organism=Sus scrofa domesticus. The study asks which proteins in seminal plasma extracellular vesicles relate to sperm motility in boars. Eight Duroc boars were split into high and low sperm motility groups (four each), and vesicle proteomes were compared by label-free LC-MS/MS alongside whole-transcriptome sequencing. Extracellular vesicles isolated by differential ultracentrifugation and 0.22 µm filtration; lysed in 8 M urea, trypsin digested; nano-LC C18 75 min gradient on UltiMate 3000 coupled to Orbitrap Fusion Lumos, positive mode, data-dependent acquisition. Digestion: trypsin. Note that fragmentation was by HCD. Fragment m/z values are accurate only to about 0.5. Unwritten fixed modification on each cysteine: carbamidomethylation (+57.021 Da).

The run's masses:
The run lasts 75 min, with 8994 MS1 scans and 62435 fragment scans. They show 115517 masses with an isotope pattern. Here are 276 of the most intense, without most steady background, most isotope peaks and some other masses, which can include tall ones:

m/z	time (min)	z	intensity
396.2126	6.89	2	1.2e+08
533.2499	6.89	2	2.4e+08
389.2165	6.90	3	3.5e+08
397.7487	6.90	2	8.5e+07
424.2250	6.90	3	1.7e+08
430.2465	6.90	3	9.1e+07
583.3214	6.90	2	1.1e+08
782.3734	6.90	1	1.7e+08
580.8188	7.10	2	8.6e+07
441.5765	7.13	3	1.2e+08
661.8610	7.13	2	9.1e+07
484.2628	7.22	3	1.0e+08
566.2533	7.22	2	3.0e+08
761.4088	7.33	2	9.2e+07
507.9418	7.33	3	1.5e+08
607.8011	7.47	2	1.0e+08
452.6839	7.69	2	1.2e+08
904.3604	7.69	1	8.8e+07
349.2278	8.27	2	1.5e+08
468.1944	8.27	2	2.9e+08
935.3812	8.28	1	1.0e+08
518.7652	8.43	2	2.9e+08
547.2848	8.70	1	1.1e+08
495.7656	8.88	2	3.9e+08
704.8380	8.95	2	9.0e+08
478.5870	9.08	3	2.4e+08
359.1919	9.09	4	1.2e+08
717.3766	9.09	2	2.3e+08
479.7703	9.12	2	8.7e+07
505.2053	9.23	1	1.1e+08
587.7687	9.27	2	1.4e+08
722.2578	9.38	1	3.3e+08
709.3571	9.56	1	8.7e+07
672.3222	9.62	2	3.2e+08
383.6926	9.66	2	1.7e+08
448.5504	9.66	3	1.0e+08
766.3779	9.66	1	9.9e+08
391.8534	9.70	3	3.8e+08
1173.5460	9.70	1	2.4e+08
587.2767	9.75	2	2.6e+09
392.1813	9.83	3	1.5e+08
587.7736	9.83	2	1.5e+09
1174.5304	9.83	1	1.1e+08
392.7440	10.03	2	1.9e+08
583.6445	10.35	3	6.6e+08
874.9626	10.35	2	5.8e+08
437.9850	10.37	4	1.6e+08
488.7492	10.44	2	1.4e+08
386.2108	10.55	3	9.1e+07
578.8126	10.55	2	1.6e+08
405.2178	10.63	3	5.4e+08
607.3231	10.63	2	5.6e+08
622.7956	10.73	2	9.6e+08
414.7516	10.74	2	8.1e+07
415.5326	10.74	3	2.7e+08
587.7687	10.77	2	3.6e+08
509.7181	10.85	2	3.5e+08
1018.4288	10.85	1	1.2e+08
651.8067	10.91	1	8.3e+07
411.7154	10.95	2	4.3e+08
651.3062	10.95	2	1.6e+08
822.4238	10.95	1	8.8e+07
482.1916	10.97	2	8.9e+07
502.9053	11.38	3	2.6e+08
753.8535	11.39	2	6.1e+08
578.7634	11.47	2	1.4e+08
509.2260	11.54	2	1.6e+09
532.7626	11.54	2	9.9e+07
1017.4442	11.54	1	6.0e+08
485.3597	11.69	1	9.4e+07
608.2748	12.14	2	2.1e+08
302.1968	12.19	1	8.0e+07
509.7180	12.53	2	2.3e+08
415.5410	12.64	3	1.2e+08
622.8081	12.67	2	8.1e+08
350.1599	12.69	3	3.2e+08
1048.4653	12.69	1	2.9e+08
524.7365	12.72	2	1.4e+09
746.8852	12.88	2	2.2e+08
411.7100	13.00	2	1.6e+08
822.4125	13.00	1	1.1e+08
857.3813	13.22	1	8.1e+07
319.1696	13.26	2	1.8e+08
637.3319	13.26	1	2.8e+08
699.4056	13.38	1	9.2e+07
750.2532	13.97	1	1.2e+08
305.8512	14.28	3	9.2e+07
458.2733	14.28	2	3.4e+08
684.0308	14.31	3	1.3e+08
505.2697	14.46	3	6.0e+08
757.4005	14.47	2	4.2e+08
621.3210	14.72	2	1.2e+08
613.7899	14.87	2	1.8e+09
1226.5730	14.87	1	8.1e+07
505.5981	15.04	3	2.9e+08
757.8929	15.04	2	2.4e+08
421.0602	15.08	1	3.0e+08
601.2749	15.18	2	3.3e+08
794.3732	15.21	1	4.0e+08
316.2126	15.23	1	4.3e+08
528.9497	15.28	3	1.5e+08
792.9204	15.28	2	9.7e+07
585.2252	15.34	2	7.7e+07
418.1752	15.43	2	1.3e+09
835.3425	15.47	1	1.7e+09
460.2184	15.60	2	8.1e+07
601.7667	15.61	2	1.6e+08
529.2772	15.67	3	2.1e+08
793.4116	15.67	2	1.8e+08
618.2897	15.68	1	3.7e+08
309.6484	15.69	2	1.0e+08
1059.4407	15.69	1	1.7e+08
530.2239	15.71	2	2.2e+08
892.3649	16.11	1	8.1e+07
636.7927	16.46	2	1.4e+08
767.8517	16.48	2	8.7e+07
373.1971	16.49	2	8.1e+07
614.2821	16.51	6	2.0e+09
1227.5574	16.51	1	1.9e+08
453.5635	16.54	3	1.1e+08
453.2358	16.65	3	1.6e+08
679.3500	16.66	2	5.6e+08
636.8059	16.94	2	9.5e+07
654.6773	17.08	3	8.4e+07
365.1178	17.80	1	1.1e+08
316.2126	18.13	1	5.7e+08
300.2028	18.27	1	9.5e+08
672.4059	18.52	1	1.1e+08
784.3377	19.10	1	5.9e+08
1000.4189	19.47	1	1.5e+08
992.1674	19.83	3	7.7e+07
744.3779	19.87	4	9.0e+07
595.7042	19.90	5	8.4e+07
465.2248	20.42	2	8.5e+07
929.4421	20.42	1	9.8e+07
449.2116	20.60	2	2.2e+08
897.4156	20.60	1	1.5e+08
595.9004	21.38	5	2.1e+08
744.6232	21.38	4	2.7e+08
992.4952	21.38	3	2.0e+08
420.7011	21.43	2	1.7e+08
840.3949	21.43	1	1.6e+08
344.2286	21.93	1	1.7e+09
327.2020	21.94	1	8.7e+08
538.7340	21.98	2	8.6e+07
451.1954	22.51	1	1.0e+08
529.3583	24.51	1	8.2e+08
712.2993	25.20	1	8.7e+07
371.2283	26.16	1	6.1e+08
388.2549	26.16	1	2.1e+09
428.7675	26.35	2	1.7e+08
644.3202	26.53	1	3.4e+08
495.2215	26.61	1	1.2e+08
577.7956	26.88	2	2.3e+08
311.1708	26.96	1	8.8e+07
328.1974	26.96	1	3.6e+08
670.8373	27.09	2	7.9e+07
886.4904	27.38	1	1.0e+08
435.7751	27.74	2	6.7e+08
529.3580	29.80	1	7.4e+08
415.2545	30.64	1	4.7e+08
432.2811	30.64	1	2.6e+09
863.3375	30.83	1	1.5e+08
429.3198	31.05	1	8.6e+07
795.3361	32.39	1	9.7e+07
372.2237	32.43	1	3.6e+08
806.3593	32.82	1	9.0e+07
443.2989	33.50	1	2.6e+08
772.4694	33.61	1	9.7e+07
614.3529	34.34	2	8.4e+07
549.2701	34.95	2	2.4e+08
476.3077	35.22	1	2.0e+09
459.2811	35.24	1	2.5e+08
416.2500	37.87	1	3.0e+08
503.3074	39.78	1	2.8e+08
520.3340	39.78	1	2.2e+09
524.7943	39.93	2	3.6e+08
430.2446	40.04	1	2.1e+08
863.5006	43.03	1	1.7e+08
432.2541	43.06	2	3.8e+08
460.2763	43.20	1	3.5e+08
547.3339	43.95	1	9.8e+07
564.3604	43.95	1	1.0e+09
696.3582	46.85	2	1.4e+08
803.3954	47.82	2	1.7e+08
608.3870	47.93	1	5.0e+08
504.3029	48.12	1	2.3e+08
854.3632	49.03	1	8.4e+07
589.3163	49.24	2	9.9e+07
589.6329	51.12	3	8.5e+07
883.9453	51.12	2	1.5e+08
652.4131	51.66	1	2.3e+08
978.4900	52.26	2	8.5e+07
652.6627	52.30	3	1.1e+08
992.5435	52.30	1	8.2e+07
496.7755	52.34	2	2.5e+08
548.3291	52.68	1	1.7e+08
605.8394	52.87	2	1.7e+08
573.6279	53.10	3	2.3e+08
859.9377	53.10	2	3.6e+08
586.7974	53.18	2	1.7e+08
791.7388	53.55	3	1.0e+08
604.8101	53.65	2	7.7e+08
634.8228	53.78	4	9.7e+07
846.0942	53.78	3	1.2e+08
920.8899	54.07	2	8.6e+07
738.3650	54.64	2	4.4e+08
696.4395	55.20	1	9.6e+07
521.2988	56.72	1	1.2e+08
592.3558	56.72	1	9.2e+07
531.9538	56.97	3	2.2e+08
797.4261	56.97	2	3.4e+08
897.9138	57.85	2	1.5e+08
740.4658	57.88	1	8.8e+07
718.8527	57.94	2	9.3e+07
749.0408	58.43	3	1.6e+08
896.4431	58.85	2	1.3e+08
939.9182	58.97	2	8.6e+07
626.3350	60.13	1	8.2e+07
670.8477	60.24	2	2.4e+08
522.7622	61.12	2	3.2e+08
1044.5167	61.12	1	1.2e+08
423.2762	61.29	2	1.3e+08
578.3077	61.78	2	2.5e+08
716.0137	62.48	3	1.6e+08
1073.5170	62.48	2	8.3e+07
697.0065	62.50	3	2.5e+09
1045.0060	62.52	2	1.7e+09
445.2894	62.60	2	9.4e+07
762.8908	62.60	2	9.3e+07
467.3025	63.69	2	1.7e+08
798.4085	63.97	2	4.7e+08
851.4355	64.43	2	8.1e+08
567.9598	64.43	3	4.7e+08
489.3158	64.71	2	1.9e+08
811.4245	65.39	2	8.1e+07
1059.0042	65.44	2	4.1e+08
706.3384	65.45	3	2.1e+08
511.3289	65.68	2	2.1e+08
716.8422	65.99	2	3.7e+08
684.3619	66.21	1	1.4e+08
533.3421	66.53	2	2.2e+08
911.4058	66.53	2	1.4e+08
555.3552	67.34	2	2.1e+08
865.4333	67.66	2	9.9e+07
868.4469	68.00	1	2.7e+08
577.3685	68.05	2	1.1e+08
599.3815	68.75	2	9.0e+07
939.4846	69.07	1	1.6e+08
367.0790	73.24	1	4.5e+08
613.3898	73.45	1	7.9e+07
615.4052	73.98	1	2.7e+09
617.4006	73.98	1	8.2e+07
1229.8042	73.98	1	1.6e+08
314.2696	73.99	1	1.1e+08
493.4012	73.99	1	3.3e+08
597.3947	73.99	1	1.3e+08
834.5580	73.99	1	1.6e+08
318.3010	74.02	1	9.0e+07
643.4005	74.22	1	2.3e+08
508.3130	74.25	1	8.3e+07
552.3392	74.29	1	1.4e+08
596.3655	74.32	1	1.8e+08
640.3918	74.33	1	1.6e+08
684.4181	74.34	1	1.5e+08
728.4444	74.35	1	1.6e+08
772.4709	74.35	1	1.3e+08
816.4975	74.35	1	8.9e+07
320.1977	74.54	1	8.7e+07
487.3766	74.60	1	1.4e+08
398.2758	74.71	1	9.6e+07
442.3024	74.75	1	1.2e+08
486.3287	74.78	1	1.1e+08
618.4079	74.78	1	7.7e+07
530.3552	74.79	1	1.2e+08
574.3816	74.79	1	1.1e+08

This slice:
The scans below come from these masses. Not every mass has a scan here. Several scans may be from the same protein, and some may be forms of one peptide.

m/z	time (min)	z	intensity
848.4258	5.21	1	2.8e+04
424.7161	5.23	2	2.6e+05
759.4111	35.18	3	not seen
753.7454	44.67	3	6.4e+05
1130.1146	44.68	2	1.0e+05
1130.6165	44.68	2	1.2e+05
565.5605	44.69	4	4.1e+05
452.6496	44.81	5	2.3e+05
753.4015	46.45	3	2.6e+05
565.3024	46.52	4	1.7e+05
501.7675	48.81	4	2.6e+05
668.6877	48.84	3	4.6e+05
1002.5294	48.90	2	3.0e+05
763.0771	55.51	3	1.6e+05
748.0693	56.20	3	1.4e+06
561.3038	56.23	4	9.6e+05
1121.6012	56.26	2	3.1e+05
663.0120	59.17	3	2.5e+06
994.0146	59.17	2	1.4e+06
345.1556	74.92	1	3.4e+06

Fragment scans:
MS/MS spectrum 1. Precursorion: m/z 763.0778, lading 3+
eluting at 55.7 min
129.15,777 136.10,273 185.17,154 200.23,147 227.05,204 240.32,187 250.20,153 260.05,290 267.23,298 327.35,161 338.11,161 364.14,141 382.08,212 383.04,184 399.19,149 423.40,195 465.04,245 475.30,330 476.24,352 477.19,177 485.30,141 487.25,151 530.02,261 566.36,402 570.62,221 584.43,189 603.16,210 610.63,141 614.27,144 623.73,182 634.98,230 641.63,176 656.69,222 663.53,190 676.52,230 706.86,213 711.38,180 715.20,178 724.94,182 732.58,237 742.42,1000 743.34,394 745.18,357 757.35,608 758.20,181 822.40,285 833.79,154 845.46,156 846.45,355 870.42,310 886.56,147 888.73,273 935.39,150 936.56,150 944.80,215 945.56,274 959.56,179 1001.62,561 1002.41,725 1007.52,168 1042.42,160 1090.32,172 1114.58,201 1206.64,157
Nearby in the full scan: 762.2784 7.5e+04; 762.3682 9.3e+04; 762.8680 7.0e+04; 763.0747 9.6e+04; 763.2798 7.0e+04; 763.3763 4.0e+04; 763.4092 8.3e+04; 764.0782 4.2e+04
Interpreted peaks: none
Peptide matches: unassigned

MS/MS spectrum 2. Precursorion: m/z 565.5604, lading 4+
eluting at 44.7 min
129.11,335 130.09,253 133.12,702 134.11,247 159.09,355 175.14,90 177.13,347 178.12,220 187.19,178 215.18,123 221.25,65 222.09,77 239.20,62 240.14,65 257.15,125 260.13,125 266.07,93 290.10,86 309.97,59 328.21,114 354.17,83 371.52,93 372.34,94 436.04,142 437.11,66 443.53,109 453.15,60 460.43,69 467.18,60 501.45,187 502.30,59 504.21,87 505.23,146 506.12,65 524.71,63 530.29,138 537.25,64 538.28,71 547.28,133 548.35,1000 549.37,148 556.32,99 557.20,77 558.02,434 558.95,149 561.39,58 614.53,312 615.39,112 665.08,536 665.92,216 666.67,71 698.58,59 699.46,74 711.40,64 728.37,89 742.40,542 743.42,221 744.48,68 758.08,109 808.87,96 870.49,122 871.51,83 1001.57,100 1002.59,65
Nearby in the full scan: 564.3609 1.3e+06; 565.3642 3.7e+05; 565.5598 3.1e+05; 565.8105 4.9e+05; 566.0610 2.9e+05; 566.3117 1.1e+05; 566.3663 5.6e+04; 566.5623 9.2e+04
Interpreted peaks:
129.11 → b2^2
159.09 → imm(W)
175.14 → y1
239.20 → b2-18
240.14 → b2-17
257.15 → b2
354.17 → b3-17
436.04 → y7^2
467.18 → b4-17
501.45 → y8^2
530.29 → y4
558.02 → y9^2
614.53 → y10^2
665.08 → y11^2
728.37 → b6-17
742.40 → y6
743.42 → y6 13C
758.08 → y12^2
808.87 → y13^2
870.49 → y7
871.51 → y7 13C
1001.57 → y8
1002.59 → y8 13C
Peptide matches:
1. QKNLCTWTILMKPDQKVR	99%
Source protein: Major seminal plasma glycoprotein PSP-II (P35496)

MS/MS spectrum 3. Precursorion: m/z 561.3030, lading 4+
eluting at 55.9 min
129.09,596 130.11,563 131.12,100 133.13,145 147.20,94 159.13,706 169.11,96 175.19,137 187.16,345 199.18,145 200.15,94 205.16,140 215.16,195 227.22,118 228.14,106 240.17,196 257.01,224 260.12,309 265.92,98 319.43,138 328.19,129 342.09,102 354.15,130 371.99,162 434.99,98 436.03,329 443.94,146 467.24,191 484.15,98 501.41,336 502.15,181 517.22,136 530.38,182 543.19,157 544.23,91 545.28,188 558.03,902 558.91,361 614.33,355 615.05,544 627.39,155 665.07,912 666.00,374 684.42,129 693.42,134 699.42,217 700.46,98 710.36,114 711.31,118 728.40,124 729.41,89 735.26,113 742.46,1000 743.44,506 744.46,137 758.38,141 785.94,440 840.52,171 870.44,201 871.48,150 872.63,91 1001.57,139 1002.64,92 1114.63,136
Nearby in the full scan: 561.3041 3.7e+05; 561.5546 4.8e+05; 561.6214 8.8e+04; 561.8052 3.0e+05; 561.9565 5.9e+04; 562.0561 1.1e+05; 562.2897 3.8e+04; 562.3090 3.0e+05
Relative to scan 2, the neutral mass is about 17.03 Da lighter. Shared peaks include scan 2's y1, y4, y6, y7, y7^2, y8, y9^2 and y11^2. Shifted by that mass: that scan's b2 to 240.17.
Interpreted peaks:
159.13 → imm(W)
175.19 → y1
240.17 → b2
265.92 → y4^2
354.15 → b3
371.99 → y6^2
436.03 → y7^2
443.94 → y11^3
467.24 → b4
501.41 → y8^2 or b12^3
530.38 → y4
558.03 → y9^2
614.33 → y10^2 or b15^3
627.39 → b5 or y5-18
665.07 → y11^2
710.36 → b6-18
711.31 → b6-17 or y17^3
728.40 → b6
742.46 → y6
743.44 → y6 13C
870.44 → y7
1001.57 → y8
1002.64 → y8 13C
1114.63 → y9
Peptide matches:
1. [Gln->pyro-Glu]-QKNLCTWTILMKPDQKVR	99%
Source protein: Major seminal plasma glycoprotein PSP-II (P35496)

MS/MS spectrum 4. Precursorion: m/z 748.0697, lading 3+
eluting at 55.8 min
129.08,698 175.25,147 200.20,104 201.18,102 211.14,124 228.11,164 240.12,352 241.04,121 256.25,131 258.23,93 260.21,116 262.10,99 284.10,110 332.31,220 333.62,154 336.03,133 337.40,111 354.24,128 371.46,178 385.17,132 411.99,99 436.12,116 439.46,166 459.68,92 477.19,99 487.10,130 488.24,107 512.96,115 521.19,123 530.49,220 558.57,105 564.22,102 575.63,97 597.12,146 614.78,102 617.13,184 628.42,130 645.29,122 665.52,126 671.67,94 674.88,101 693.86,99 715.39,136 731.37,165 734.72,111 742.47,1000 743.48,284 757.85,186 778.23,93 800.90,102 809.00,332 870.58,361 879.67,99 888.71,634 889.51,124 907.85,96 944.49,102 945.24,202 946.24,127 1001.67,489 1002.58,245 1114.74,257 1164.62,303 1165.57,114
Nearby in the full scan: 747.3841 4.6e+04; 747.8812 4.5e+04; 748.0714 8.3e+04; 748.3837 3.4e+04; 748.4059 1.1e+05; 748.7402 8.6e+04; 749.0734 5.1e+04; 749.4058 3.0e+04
The same neutral mass as scan 3, in a different charge state and at about the same time. The peaks in common include scan 3's b2, b3, y1, y4, y6, y7, y8 and y9.
Interpreted peaks:
175.25 → y1
240.12 → b2
256.25 → y2-18
354.24 → b3
530.49 → y4
614.78 → y10^2 or b15^3
628.42 → y5-17
742.47 → y6
743.48 → y6 13C
870.58 → y7
888.71 → y14^2
945.24 → y15^2
1001.67 → y8
1002.58 → y8 13C
1114.74 → y9
Peptide matches:
1. [Gln->pyro-Glu]-QKNLCTWTILMKPDQKVR	99%
Source protein: Major seminal plasma glycoprotein PSP-II (P35496)

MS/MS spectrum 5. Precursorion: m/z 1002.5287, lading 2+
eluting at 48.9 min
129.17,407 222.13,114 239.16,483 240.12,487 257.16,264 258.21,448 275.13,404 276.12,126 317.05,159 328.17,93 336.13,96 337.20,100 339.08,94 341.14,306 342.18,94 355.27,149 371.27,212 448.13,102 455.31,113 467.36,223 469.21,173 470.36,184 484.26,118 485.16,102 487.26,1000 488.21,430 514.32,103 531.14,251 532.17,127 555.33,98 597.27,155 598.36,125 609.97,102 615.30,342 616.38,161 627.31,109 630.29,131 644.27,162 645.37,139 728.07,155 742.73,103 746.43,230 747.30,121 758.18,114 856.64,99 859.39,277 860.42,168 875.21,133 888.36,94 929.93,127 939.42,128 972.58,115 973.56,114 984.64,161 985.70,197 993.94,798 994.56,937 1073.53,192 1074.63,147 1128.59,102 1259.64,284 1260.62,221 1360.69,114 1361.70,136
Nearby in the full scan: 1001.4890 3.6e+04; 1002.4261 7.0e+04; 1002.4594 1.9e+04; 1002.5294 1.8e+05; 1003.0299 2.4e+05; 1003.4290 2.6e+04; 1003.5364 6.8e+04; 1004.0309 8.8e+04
Against scan 2, the neutral mass is about 255.17 Da lighter. Shared peaks include scan 2's b2. Moved by the same mass: scan 2's y4 to 275.13 (y2 here), y6 to 487.26 (y4 here), y7 to 615.30 (y5 here), y8 to 746.43 (y6 here).
Interpreted peaks:
239.16 → b2-18
240.12 → b2-17
257.16 → b2
275.13 → y2
371.27 → b3
469.21 → y4-18
484.26 → b4
487.26 → y4
488.21 → y4 13C
597.27 → y5-18
615.30 → y5
616.38 → y5 13C
627.31 → b5-17
630.29 → y10^2 or b10^2
644.27 → b5
746.43 → y6
747.30 → y6 13C
859.39 → y7
860.42 → y7 13C
972.58 → y8
993.94 → parent-18^2
1073.53 → y9
1074.63 → y9 13C
1128.59 → b9-17
1259.64 → y10
1260.62 → y10 13C
1360.69 → y11
1361.70 → a11
Peptide matches:
1. QKNLCTWTILMKPDQK	99%
Source protein: Major seminal plasma glycoprotein PSP-II (P35496)

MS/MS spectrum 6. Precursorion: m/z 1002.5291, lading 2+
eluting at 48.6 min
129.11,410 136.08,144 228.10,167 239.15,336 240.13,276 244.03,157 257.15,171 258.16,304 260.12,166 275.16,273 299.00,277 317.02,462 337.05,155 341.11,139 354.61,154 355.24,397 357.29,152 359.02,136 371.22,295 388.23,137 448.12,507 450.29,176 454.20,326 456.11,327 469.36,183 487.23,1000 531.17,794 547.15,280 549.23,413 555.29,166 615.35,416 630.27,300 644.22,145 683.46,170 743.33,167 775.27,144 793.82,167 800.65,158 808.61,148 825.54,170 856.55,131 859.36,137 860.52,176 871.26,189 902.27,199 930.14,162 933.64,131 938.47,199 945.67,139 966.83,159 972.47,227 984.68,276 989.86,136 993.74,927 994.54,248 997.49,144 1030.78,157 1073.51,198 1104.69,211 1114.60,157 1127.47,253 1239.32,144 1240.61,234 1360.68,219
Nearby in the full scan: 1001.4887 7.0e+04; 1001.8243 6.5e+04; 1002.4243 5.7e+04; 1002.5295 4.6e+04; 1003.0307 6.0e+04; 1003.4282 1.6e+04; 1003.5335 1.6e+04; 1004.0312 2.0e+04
Same precursor as scan 5 and at about the same time. Recurring here: that scan's b5, y2, y4, y5, y7, y8, y9 and y11.
Interpreted peaks:
129.11 → y1-18
239.15 → b2-18
257.15 → b2
258.16 → y2-17
275.16 → y2
371.22 → b3
487.23 → y4
615.35 → y5
630.27 → y10^2
644.22 → b5
859.36 → y7
938.47 → y15^2
972.47 → y8
993.74 → parent-18^2
1073.51 → y9
1127.47 → b9-18
1240.61 → b10-18
1360.68 → y11
Peptide matches:
1. QKNLCTWTILMKPDQK	99%
Source protein: Major seminal plasma glycoprotein PSP-II (P35496)

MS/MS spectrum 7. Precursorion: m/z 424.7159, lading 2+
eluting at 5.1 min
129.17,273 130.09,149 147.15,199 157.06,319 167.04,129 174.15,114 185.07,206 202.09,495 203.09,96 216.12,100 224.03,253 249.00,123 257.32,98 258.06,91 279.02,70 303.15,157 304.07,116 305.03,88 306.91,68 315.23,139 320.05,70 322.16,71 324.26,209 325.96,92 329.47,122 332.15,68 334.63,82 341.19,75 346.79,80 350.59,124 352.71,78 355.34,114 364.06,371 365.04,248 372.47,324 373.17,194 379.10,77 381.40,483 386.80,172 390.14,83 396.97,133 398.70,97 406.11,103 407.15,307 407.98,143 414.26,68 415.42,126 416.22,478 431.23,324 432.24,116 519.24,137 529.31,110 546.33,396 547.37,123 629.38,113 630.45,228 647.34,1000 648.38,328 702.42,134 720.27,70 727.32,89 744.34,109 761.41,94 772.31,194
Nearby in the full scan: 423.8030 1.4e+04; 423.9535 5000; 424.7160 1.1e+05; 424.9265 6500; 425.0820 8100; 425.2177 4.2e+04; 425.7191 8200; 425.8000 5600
Interpreted peaks:
147.15 → y1
174.15 → a2
185.07 → b2-17
202.09 → b2
303.15 → b3
324.26 → y5^2
381.40 → y6^2
414.26 → y3-17
431.23 → y3
432.24 → y3 13C
529.31 → y4-17
546.33 → y4
547.37 → y4 13C
629.38 → y5-18
647.34 → y5
648.38 → y5 13C
702.42 → b6
744.34 → y6-17
761.41 → y6
Peptide matches:
1. SNTDRQK	99%
Source protein: Major seminal plasma glycoprotein PSP-II (P35496)

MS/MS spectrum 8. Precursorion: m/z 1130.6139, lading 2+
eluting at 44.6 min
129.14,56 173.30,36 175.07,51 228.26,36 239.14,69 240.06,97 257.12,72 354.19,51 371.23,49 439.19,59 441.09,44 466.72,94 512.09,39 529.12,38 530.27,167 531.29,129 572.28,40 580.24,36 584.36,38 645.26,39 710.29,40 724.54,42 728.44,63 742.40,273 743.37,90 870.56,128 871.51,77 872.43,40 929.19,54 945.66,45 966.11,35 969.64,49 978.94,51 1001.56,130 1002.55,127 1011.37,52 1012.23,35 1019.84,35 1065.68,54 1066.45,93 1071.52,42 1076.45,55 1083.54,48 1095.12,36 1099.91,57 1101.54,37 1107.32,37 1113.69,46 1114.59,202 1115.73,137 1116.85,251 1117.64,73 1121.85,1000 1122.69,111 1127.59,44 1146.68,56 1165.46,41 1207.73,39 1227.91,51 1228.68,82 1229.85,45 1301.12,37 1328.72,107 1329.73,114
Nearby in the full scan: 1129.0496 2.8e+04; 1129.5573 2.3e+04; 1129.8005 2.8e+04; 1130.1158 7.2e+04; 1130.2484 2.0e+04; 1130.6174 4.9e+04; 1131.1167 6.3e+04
Interpreted peaks:
175.07 → y1
239.14 → b2-18
240.06 → b2-17
354.19 → b3-17
371.23 → b3
530.27 → y4
645.26 → y5
728.44 → b6-17
742.40 → y6
743.37 → y6 13C
870.56 → y7
871.51 → y7 13C
1001.56 → y8
1066.45 → y17^2
1114.59 → y9
1115.73 → y9 13C
1127.59 → b9-18
1328.72 → y11
Peptide matches:
1. QKNLCTWTILMKPDQKVR at M+1	99%
Source protein: Major seminal plasma glycoprotein PSP-II (P35496)

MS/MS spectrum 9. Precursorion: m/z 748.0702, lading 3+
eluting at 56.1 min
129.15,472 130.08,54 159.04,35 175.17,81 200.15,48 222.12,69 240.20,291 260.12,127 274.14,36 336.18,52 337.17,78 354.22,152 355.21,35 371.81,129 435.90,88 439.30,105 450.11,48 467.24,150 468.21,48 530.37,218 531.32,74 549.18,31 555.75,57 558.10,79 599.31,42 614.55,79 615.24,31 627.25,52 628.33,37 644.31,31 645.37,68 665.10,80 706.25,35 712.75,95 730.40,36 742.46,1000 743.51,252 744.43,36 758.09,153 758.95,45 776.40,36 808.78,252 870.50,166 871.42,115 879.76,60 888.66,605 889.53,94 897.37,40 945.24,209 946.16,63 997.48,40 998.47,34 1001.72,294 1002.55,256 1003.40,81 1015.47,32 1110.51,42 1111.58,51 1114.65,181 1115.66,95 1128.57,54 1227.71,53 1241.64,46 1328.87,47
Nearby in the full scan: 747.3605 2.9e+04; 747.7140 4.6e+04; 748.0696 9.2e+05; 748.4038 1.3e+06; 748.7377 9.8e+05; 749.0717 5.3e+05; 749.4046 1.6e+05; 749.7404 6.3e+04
The same precursor as scan 4 and at about the same time. The peaks in common include that scan's y1, y4, y6, y7, y8, y9, y14^2 and y15^2.
Interpreted peaks:
159.04 → imm(W)
175.17 → y1
222.12 → b2-18
240.20 → b2
274.14 → y2
336.18 → b3-18
337.17 → b3-17
354.22 → b3
355.21 → b3 13C
371.81 → y6^2
435.90 → y7^2
439.30 → a4
467.24 → b4
468.21 → b4 13C
530.37 → y4
531.32 → y4 13C
558.10 → y9^2
599.31 → a5
627.25 → b5
645.37 → y5
665.10 → y11^2
742.46 → y6
743.51 → y6 13C
758.09 → y12^2
808.78 → y13^2
870.50 → y7
871.42 → y7 13C
888.66 → y14^2
897.37 → b7-17
945.24 → y15^2
997.48 → b8-18
1001.72 → y8
1015.47 → b8
1111.58 → b9-17
1114.65 → y9
1115.66 → y9 13C
1128.57 → b9
1227.71 → y10
1241.64 → b10
1328.87 → y11
Peptide matches:
1. [Gln->pyro-Glu]-QKNLCTWTILMKPDQKVR	99%
Source protein: Major seminal plasma glycoprotein PSP-II (P35496)

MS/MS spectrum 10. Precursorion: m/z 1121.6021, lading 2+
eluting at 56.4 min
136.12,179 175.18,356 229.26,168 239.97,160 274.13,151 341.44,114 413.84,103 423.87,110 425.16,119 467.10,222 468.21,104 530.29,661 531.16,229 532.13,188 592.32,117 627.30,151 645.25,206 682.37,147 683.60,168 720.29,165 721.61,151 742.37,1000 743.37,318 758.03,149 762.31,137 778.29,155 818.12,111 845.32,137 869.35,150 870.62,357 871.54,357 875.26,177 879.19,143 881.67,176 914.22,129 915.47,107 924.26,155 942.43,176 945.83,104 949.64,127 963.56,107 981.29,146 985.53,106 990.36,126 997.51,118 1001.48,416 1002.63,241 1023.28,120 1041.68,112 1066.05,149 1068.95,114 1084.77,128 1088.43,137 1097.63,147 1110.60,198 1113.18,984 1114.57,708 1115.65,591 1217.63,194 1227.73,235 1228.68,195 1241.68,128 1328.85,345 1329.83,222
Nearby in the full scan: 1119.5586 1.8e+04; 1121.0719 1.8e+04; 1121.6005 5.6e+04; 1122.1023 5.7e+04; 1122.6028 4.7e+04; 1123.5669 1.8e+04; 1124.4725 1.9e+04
The same neutral mass as scan 9, in a different charge state and at about the same time. Recurring here: scan 9's y5, y6, y7, y8, y9, y10, y11 and y12^2.
Interpreted peaks:
175.18 → y1
239.97 → b2
274.13 → y2
467.10 → b4
530.29 → y4
531.16 → y4 13C
627.30 → b5
645.25 → y5
742.37 → y6
743.37 → y6 13C
758.03 → y12^2
870.62 → y7
914.22 → b7
997.51 → b8-18
1001.48 → y8
1002.63 → y8 13C
1066.05 → y17^2
1097.63 → y9-17
1110.60 → b9-18
1114.57 → y9
1115.65 → y9 13C
1227.73 → y10
1228.68 → y10 13C
1241.68 → b10
1328.85 → y11
1329.83 → y11 13C
Peptide matches:
1. [Gln->pyro-Glu]-QKNLCTWTILMKPDQKVR	99%
Source protein: Major seminal plasma glycoprotein PSP-II (P35496)

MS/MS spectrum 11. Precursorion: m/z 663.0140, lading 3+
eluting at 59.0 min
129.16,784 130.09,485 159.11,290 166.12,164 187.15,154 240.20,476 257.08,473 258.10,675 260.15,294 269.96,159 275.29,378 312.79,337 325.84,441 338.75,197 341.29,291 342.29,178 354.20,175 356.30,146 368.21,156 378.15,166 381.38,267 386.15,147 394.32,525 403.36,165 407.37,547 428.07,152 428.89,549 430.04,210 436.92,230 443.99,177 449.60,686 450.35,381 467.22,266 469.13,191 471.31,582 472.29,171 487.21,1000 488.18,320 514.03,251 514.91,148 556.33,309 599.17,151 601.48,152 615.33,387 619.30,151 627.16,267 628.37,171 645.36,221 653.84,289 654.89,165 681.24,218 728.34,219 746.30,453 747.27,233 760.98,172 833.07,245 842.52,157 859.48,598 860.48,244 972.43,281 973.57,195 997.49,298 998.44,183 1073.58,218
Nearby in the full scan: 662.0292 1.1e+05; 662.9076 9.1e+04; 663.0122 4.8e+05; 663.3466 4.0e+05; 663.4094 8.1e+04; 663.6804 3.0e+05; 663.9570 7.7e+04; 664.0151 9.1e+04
Relative to scan 5, the neutral mass is about 17.02 Da lighter. The peaks in common include that scan's y2, y4, y5, y6, y7, y8 and y9. Shifted by that mass: scan 5's b2 to 240.20, b3 to 354.20, b4 to 467.22, b5 to 627.16.
Interpreted peaks:
129.16 → y1-18
159.11 → imm(W)
240.20 → b2
257.08 → y2-18
275.29 → y2
354.20 → b3
467.22 → b4
487.21 → y4
488.18 → y4 13C
615.33 → y5
627.16 → b5
681.24 → y11^2
728.34 → b6
746.30 → y6
747.27 → y6 13C
760.98 → y12^2
842.52 → y7-17
859.48 → y7
860.48 → y7 13C
972.43 → y8
973.57 → y8 13C
997.49 → b8-18
998.44 → b8-18 13C
1073.58 → y9
Peptide matches:
1. [Gln->pyro-Glu]-QKNLCTWTILMKPDQK	99%
Source protein: Major seminal plasma glycoprotein PSP-II (P35496)

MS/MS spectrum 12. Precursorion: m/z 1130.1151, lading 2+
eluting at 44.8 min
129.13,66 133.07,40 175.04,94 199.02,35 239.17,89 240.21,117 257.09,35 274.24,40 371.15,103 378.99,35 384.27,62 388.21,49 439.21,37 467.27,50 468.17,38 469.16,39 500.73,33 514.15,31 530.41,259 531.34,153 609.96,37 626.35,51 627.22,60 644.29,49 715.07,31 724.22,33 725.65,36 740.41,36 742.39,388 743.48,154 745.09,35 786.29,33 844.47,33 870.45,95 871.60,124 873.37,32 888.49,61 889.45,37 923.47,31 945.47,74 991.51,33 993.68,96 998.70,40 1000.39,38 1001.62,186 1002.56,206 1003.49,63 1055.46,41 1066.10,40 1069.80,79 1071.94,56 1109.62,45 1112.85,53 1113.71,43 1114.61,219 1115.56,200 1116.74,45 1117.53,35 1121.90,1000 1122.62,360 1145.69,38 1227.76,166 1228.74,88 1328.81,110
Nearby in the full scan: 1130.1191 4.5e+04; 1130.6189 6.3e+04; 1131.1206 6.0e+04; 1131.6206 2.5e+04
Same neutral mass as scan 2, at another charge and at about the same time. Recurring here: that scan's y1, y4, y6, y7 and y8.
Interpreted peaks:
175.04 → y1
239.17 → b2-18
240.21 → b2-17
274.24 → y2
371.15 → b3
384.27 → y3-18
467.27 → b4-17
530.41 → y4
626.35 → b5-18
627.22 → b5-17
644.29 → b5
742.39 → y6
743.48 → y6 13C
870.45 → y7
888.49 → y14^2
1001.62 → y8
1066.10 → y17^2
1114.61 → y9
1121.90 → parent-17^2
1145.69 → b9
1227.76 → y10
1228.74 → y10 13C
1328.81 → y11
Peptide matches:
1. QKNLCTWTILMKPDQKVR	99%
Source protein: Major seminal plasma glycoprotein PSP-II (P35496)

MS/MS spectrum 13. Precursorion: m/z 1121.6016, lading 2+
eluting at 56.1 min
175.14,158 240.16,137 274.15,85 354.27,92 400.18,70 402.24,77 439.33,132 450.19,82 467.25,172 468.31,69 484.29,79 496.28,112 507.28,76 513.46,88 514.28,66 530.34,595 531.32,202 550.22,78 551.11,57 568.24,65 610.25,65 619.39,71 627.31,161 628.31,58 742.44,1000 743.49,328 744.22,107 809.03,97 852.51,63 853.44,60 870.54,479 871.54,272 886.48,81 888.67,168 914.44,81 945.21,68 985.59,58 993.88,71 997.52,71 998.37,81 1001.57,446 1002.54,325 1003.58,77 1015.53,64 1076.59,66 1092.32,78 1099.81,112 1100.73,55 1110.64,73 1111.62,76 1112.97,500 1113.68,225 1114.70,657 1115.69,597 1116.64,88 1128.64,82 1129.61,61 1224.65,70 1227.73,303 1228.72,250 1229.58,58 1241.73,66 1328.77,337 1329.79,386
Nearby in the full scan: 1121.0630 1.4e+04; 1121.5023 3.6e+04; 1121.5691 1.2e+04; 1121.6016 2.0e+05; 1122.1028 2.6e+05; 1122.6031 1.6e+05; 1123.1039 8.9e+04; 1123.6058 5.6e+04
Same neutral mass as scan 9, in a different charge state and at about the same time. Shared peaks include that scan's y6, y7, y8, y9, y10, y11, y14^2 and y15^2.
Interpreted peaks:
175.14 → y1
240.16 → b2
274.15 → y2
354.27 → b3
402.24 → y3
439.33 → a4
450.19 → b4-17
467.25 → b4
468.31 → b4 13C
530.34 → y4
531.32 → y4 13C
610.25 → b5-17
627.31 → b5
742.44 → y6
743.49 → y6 13C
852.51 → y7-18
870.54 → y7
871.54 → y7 13C
886.48 → a7
888.67 → y14^2
914.44 → b7
945.21 → y15^2
997.52 → b8-18
998.37 → b8-17
1001.57 → y8
1002.54 → y8 13C
1015.53 → b8
1110.64 → b9-18
1111.62 → b9-17
1112.97 → parent-18^2
1114.70 → y9
1128.64 → b9
1129.61 → b9 13C
1224.65 → b10-17
1227.73 → y10
1228.72 → y10 13C
1241.73 → b10
1328.77 → y11
Peptide matches:
1. [Gln->pyro-Glu]-QKNLCTWTILMKPDQKVR	99%
Source protein: Major seminal plasma glycoprotein PSP-II (P35496)

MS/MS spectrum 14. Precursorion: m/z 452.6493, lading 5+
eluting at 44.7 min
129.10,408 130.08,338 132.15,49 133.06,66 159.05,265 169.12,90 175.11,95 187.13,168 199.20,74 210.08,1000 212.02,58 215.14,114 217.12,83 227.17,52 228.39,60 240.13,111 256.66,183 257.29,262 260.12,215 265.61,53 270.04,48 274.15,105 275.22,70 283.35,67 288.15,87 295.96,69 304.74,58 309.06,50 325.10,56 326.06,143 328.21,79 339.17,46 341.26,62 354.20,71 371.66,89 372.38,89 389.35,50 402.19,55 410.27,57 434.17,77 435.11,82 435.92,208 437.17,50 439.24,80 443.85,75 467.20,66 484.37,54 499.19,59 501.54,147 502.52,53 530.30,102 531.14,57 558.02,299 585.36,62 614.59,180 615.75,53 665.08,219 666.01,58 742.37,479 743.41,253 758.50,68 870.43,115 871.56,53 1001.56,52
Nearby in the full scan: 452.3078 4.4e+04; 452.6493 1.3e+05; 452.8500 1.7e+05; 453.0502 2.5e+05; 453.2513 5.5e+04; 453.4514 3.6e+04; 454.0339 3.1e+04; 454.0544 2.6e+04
Same neutral mass as scan 2, at another charge and at about the same time. Shared peaks include that scan's y6, y7, y7^2, y8, y8^2, y9^2, y10^2 and y11^2.
Interpreted peaks:
129.10 → b2^2
159.05 → imm(W)
175.11 → y1
240.13 → b2-17
265.61 → y4^2
274.15 → y2
354.20 → b3-17
371.66 → y6^2
402.19 → y3
435.92 → y7^2
467.20 → b4-17
484.37 → b4
501.54 → y8^2
530.30 → y4
558.02 → y9^2
614.59 → y10^2
665.08 → y11^2
742.37 → y6
743.41 → y6 13C
870.43 → y7
871.56 → y7 13C
1001.56 → y8
Peptide matches:
1. QKNLCTWTILMKPDQKVR	99%
Source protein: Major seminal plasma glycoprotein PSP-II (P35496)

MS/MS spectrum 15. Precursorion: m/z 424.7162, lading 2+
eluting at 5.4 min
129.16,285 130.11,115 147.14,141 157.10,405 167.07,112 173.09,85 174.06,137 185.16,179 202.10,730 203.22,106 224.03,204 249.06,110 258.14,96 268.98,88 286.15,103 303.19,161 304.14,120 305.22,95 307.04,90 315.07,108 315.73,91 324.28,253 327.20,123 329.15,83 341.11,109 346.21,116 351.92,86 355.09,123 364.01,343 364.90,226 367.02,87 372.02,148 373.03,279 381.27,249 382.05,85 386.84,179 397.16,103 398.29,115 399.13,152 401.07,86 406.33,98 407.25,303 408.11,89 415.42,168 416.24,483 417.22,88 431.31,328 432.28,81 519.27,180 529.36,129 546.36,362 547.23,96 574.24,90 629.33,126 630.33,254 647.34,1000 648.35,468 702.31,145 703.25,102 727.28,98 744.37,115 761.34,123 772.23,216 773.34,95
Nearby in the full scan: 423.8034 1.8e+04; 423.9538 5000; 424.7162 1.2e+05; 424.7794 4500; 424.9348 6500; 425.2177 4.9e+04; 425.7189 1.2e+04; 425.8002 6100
Same precursor as scan 7 and at about the same time. The peaks in common include scan 7's b2, b3, b6, y1, y3, y4, y5 and y6.
Interpreted peaks:
129.16 → y1-18
147.14 → y1
174.06 → a2
185.16 → b2-17
202.10 → b2
258.14 → y2-17
286.15 → b3-17
303.19 → b3
431.31 → y3
432.28 → y3 13C
546.36 → y4
547.23 → y4 13C
574.24 → b5
629.33 → y5-18
630.33 → y5-17
647.34 → y5
648.35 → y5 13C
702.31 → b6
744.37 → y6-17
761.34 → y6
Peptide matches:
1. SNTDRQK	99%
Source protein: Major seminal plasma glycoprotein PSP-II (P35496)

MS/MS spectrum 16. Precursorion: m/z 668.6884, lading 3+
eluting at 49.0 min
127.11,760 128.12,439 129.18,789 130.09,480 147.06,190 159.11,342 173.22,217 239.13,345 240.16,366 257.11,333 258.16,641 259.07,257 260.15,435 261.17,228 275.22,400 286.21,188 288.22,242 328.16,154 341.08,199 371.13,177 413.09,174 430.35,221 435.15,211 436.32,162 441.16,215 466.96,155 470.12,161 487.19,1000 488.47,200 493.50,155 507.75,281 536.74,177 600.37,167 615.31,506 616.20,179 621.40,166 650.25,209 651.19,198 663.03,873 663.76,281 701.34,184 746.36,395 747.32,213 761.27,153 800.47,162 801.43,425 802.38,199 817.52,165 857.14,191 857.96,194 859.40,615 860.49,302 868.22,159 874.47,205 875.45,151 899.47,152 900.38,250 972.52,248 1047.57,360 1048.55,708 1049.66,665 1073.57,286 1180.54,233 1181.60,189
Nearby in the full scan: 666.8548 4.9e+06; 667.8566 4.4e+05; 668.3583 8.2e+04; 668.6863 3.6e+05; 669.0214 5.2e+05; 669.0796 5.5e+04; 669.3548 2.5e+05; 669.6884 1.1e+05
Same neutral mass as scan 6, in a different charge state and at about the same time. Shared peaks include scan 6's b2, b3, y2, y4, y5, y7, y8 and y9.
Interpreted peaks:
129.18 → b2^2
147.06 → y1
159.11 → imm(W)
239.13 → b2-18
257.11 → b2
258.16 → y2-17
275.22 → y2
371.13 → b3
430.35 → y7^2
487.19 → y4
507.75 → b8-18^2 or y12^3
615.31 → y5
616.20 → y5 13C
663.03 → parent-18^3
746.36 → y6
747.32 → y6 13C
761.27 → y12^2
817.52 → y13^2
859.40 → y7
860.49 → y7 13C
874.47 → y14^2
972.52 → y8
1073.57 → y9
Peptide matches:
1. QKNLCTWTILMKPDQK	99%
Source protein: Major seminal plasma glycoprotein PSP-II (P35496)

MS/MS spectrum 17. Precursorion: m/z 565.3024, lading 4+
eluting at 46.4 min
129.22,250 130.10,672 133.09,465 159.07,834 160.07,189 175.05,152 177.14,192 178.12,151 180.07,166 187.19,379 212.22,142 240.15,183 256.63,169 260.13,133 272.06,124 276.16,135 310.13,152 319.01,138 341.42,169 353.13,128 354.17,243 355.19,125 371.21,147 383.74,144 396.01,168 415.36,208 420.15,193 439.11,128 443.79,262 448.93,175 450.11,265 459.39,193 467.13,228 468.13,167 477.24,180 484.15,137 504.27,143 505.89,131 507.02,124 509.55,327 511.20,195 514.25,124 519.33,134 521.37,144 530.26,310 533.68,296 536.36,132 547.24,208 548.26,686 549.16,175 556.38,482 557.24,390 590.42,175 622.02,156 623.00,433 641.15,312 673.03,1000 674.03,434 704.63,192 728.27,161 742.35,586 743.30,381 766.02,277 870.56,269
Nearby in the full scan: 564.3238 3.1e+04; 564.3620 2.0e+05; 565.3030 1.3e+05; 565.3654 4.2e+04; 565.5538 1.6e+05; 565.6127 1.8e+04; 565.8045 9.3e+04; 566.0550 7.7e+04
Compared with scan 10, the neutral mass is about 15.99 Da heavier. The peaks in common include scan 10's b2, b4, y1, y4, y6 and y7. Moved by the same mass, divided by the ion's charge: scan 10's y12^2 to 766.02.
Interpreted peaks:
159.07 → imm(W)
175.05 → y1
240.15 → b2
354.17 → b3
467.13 → b4
509.55 → y8^2
530.26 → y4
673.03 → y11^2
728.27 → b6
742.35 → y6
766.02 → y12^2
870.56 → y7
Peptide matches:
1. [Gln->pyro-Glu]-QKNLCTWTILM[Oxidation]KPDQKVR	99%
Source protein: Major seminal plasma glycoprotein PSP-II (P35496)

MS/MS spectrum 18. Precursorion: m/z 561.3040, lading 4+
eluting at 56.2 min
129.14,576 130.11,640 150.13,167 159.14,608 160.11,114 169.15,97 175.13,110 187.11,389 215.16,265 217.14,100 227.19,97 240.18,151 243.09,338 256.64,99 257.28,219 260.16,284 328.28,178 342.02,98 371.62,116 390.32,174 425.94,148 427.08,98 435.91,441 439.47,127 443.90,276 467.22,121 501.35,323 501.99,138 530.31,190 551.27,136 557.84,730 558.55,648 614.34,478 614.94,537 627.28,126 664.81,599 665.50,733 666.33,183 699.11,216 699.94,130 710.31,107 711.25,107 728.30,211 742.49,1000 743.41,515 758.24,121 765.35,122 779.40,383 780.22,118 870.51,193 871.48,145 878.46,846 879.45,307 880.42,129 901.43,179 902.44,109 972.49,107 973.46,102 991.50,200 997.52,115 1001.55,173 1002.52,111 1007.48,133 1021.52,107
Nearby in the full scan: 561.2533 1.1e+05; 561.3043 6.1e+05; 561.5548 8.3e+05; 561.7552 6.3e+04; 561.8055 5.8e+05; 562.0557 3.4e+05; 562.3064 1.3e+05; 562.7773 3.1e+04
The same neutral mass as scan 4, at another charge and at about the same time. Recurring here: scan 4's b2, y1, y4, y6, y7 and y8.
Interpreted peaks:
159.14 → imm(W)
175.13 → y1
240.18 → b2
435.91 → y7^2
443.90 → y11^3
467.22 → b4
501.35 → y8^2 or b12^3
530.31 → y4
557.84 → y9^2
614.34 → y10^2
627.28 → b5
664.81 → y11^2
710.31 → b6-18
728.30 → b6
742.49 → y6
743.41 → y6 13C
758.24 → y12^2
870.51 → y7
997.52 → b8-18
1001.55 → y8
1002.52 → y8 13C
Peptide matches:
1. [Gln->pyro-Glu]-QKNLCTWTILMKPDQKVR	99%
Source protein: Major seminal plasma glycoprotein PSP-II (P35496)

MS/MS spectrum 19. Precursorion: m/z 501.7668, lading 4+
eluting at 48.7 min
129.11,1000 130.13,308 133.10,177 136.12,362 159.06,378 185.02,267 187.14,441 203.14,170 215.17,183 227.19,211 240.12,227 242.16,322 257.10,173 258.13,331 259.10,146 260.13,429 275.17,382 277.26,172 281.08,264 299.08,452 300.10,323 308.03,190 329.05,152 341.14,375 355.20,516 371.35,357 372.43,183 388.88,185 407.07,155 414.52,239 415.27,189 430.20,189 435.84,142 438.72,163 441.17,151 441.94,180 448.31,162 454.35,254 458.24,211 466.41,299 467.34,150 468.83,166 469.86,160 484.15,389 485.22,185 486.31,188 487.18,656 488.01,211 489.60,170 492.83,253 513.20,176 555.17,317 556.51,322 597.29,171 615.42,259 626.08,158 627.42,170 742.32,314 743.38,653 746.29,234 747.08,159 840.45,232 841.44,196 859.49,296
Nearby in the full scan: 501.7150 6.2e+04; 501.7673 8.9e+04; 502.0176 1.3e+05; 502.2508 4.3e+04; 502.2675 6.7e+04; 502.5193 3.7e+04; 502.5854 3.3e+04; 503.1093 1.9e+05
The same neutral mass as scan 5, at another charge and at about the same time. Shared peaks include scan 5's b3, b4, y2, y4, y5, y6 and y7.
Interpreted peaks:
129.11 → y1-18 or b2^2
159.06 → imm(W)
240.12 → b2-17
257.10 → b2 or y2-18
275.17 → y2
371.35 → b3
466.41 → b7^2 or b4-18
484.15 → b4
487.18 → y4
488.01 → y4 13C
615.42 → y5
746.29 → y6
859.49 → y7
Peptide matches:
1. QKNLCTWTILMKPDQK	99%
Source protein: Major seminal plasma glycoprotein PSP-II (P35496)

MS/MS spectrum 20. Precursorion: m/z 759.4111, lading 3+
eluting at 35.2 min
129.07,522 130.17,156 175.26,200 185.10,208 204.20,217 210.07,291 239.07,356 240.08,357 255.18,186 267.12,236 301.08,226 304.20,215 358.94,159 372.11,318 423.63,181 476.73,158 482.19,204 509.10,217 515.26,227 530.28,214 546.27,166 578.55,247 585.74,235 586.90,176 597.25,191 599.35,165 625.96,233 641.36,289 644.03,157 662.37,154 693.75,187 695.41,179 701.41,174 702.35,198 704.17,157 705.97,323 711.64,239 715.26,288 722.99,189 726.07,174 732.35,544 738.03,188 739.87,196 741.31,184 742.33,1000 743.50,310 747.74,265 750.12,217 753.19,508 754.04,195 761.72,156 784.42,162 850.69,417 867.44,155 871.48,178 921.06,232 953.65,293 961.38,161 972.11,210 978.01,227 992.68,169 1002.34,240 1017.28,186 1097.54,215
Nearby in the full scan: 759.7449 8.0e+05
Interpreted peaks: none
Peptide matches: no confident match

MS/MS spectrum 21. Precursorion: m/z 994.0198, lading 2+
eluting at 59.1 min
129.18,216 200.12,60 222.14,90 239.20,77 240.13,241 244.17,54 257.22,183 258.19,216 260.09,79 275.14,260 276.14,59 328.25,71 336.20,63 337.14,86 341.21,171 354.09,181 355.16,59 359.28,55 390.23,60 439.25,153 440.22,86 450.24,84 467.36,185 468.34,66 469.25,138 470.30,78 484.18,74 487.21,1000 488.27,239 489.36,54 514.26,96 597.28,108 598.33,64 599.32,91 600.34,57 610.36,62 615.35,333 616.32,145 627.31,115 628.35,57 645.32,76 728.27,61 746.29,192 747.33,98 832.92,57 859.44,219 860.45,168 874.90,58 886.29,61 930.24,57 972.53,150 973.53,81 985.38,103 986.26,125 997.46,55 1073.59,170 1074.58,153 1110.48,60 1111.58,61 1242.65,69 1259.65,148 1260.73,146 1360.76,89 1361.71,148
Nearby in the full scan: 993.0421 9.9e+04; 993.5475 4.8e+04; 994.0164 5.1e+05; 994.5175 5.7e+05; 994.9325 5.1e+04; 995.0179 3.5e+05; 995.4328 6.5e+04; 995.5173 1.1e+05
Same neutral mass as scan 11, in a different charge state and at about the same time. Recurring here: that scan's b5, y2, y4, y5, y6, y7, y8 and y9.
Interpreted peaks:
222.14 → b2-18
240.13 → b2
257.22 → y2-18
258.19 → y2-17
275.14 → y2
336.20 → b3-18
337.14 → b3-17
354.09 → b3
355.16 → b3 13C
390.23 → y3
439.25 → a4
450.24 → b4-17
467.36 → b4
468.34 → b4 13C
469.25 → y4-18
487.21 → y4
488.27 → y4 13C
597.28 → y5-18
599.32 → a5
610.36 → b5-17
615.35 → y5
616.32 → y5 13C
627.31 → b5
628.35 → b5 13C
746.29 → y6
747.33 → y6 13C
859.44 → y7
886.29 → a7
972.53 → y8
973.53 → y8 13C
997.46 → b8-18
1073.59 → y9
1110.48 → b9-18
1111.58 → b9-17
1242.65 → y10-17
1259.65 → y10
1260.73 → y10 13C
1360.76 → y11
Peptide matches:
1. [Gln->pyro-Glu]-QKNLCTWTILMKPDQK	90%
Source protein: Major seminal plasma glycoprotein PSP-II (P35496)

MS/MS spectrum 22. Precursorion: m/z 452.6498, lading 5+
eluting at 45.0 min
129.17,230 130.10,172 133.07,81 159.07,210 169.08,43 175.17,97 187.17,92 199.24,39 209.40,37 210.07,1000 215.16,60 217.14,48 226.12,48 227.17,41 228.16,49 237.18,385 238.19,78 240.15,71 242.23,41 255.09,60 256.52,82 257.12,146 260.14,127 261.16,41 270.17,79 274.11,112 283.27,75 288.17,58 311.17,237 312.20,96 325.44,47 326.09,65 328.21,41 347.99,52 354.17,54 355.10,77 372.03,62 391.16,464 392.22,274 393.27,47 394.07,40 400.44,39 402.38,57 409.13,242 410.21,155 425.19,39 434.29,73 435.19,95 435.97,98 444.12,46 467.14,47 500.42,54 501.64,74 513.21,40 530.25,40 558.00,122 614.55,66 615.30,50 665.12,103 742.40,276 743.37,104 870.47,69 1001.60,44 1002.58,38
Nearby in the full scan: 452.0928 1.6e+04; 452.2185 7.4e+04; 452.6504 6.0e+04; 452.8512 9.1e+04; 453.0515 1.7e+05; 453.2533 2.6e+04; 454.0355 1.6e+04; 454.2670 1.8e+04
Same neutral mass as scan 2, in a different charge state and at about the same time. Recurring here: that scan's y1, y4, y6, y7, y7^2, y8, y9^2 and y11^2.
Interpreted peaks:
129.17 → b2^2
159.07 → imm(W)
175.17 → y1
240.15 → b2-17
257.12 → b2
274.11 → y2
354.17 → b3-17
402.38 → y3
435.97 → y7^2
530.25 → y4
558.00 → y9^2
665.12 → y11^2
742.40 → y6
743.37 → y6 13C
870.47 → y7
1001.60 → y8
Peptide matches:
1. QKNLCTWTILMKPDQKVR	99%
Source protein: Major seminal plasma glycoprotein PSP-II (P35496)

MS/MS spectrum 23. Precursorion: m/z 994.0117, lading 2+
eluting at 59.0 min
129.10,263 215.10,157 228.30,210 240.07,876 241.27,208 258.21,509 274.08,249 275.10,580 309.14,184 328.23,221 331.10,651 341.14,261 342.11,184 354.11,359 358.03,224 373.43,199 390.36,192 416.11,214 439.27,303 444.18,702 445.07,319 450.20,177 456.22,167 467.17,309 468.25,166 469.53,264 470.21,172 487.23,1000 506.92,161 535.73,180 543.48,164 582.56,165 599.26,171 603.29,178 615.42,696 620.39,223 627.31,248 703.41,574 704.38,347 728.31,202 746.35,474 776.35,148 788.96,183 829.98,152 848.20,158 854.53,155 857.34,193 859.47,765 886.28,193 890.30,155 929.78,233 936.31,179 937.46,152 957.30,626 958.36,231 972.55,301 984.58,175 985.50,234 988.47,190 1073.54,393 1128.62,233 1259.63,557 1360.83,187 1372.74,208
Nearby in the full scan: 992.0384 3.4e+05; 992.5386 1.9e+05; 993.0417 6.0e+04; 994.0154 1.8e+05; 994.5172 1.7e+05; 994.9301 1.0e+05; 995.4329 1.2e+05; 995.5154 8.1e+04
The same neutral mass as scan 11, in a different charge state and at about the same time. Shared peaks include that scan's b6, y2, y4, y5, y6, y7, y8 and y9.
Interpreted peaks:
129.10 → y1-18
240.07 → b2
275.10 → y2
354.11 → b3
439.27 → a4
450.20 → b4-17
467.17 → b4
470.21 → y4-17
487.23 → y4
599.26 → a5
615.42 → y5
627.31 → b5
728.31 → b6
746.35 → y6
859.47 → y7
972.55 → y8
1073.54 → y9
1128.62 → b9
1259.63 → y10
1360.83 → y11
1372.74 → b11
Peptide matches:
1. [Gln->pyro-Glu]-QKNLCTWTILMKPDQK	99%
Source protein: Major seminal plasma glycoprotein PSP-II (P35496)

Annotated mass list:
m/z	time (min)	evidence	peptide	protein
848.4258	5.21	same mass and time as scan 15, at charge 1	SNTDRQK	Major seminal plasma glycoprotein PSP-II (P35496)
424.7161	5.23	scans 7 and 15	SNTDRQK	Major seminal plasma glycoprotein PSP-II (P35496)
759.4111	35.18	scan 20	unknown	-
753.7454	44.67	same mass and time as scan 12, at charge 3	QKNLCTWTILMKPDQKVR	Major seminal plasma glycoprotein PSP-II (P35496)
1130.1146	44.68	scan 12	QKNLCTWTILMKPDQKVR	Major seminal plasma glycoprotein PSP-II (P35496)
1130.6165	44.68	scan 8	QKNLCTWTILMKPDQKVR at M+1	Major seminal plasma glycoprotein PSP-II (P35496)
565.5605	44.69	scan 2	QKNLCTWTILMKPDQKVR	Major seminal plasma glycoprotein PSP-II (P35496)
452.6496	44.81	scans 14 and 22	QKNLCTWTILMKPDQKVR	Major seminal plasma glycoprotein PSP-II (P35496)
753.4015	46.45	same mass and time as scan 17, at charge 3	[Gln->pyro-Glu]-QKNLCTWTILM[Oxidation]KPDQKVR	Major seminal plasma glycoprotein PSP-II (P35496)
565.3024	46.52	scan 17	[Gln->pyro-Glu]-QKNLCTWTILM[Oxidation]KPDQKVR	Major seminal plasma glycoprotein PSP-II (P35496)
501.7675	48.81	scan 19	QKNLCTWTILMKPDQK	Major seminal plasma glycoprotein PSP-II (P35496)
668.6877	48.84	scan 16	QKNLCTWTILMKPDQK	Major seminal plasma glycoprotein PSP-II (P35496)
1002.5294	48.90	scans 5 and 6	QKNLCTWTILMKPDQK	Major seminal plasma glycoprotein PSP-II (P35496)
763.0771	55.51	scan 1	unknown	-
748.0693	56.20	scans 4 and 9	[Gln->pyro-Glu]-QKNLCTWTILMKPDQKVR	Major seminal plasma glycoprotein PSP-II (P35496)
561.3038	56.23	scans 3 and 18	[Gln->pyro-Glu]-QKNLCTWTILMKPDQKVR	Major seminal plasma glycoprotein PSP-II (P35496)
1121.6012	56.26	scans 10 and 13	[Gln->pyro-Glu]-QKNLCTWTILMKPDQKVR	Major seminal plasma glycoprotein PSP-II (P35496)
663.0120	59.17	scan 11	[Gln->pyro-Glu]-QKNLCTWTILMKPDQK	Major seminal plasma glycoprotein PSP-II (P35496)
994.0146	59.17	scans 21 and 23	[Gln->pyro-Glu]-QKNLCTWTILMKPDQK	Major seminal plasma glycoprotein PSP-II (P35496)
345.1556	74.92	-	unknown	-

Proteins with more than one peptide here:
- Scans 2, 3, 4, 5, 6, 7, 8, 9, 10, 11, 12, 13, 14, 15, 16, 17, 18, 19, 21, 22 and 23: 3 peptides of Major seminal plasma glycoprotein PSP-II (P35496). These scans cover residues 42-64 of its 137 residues.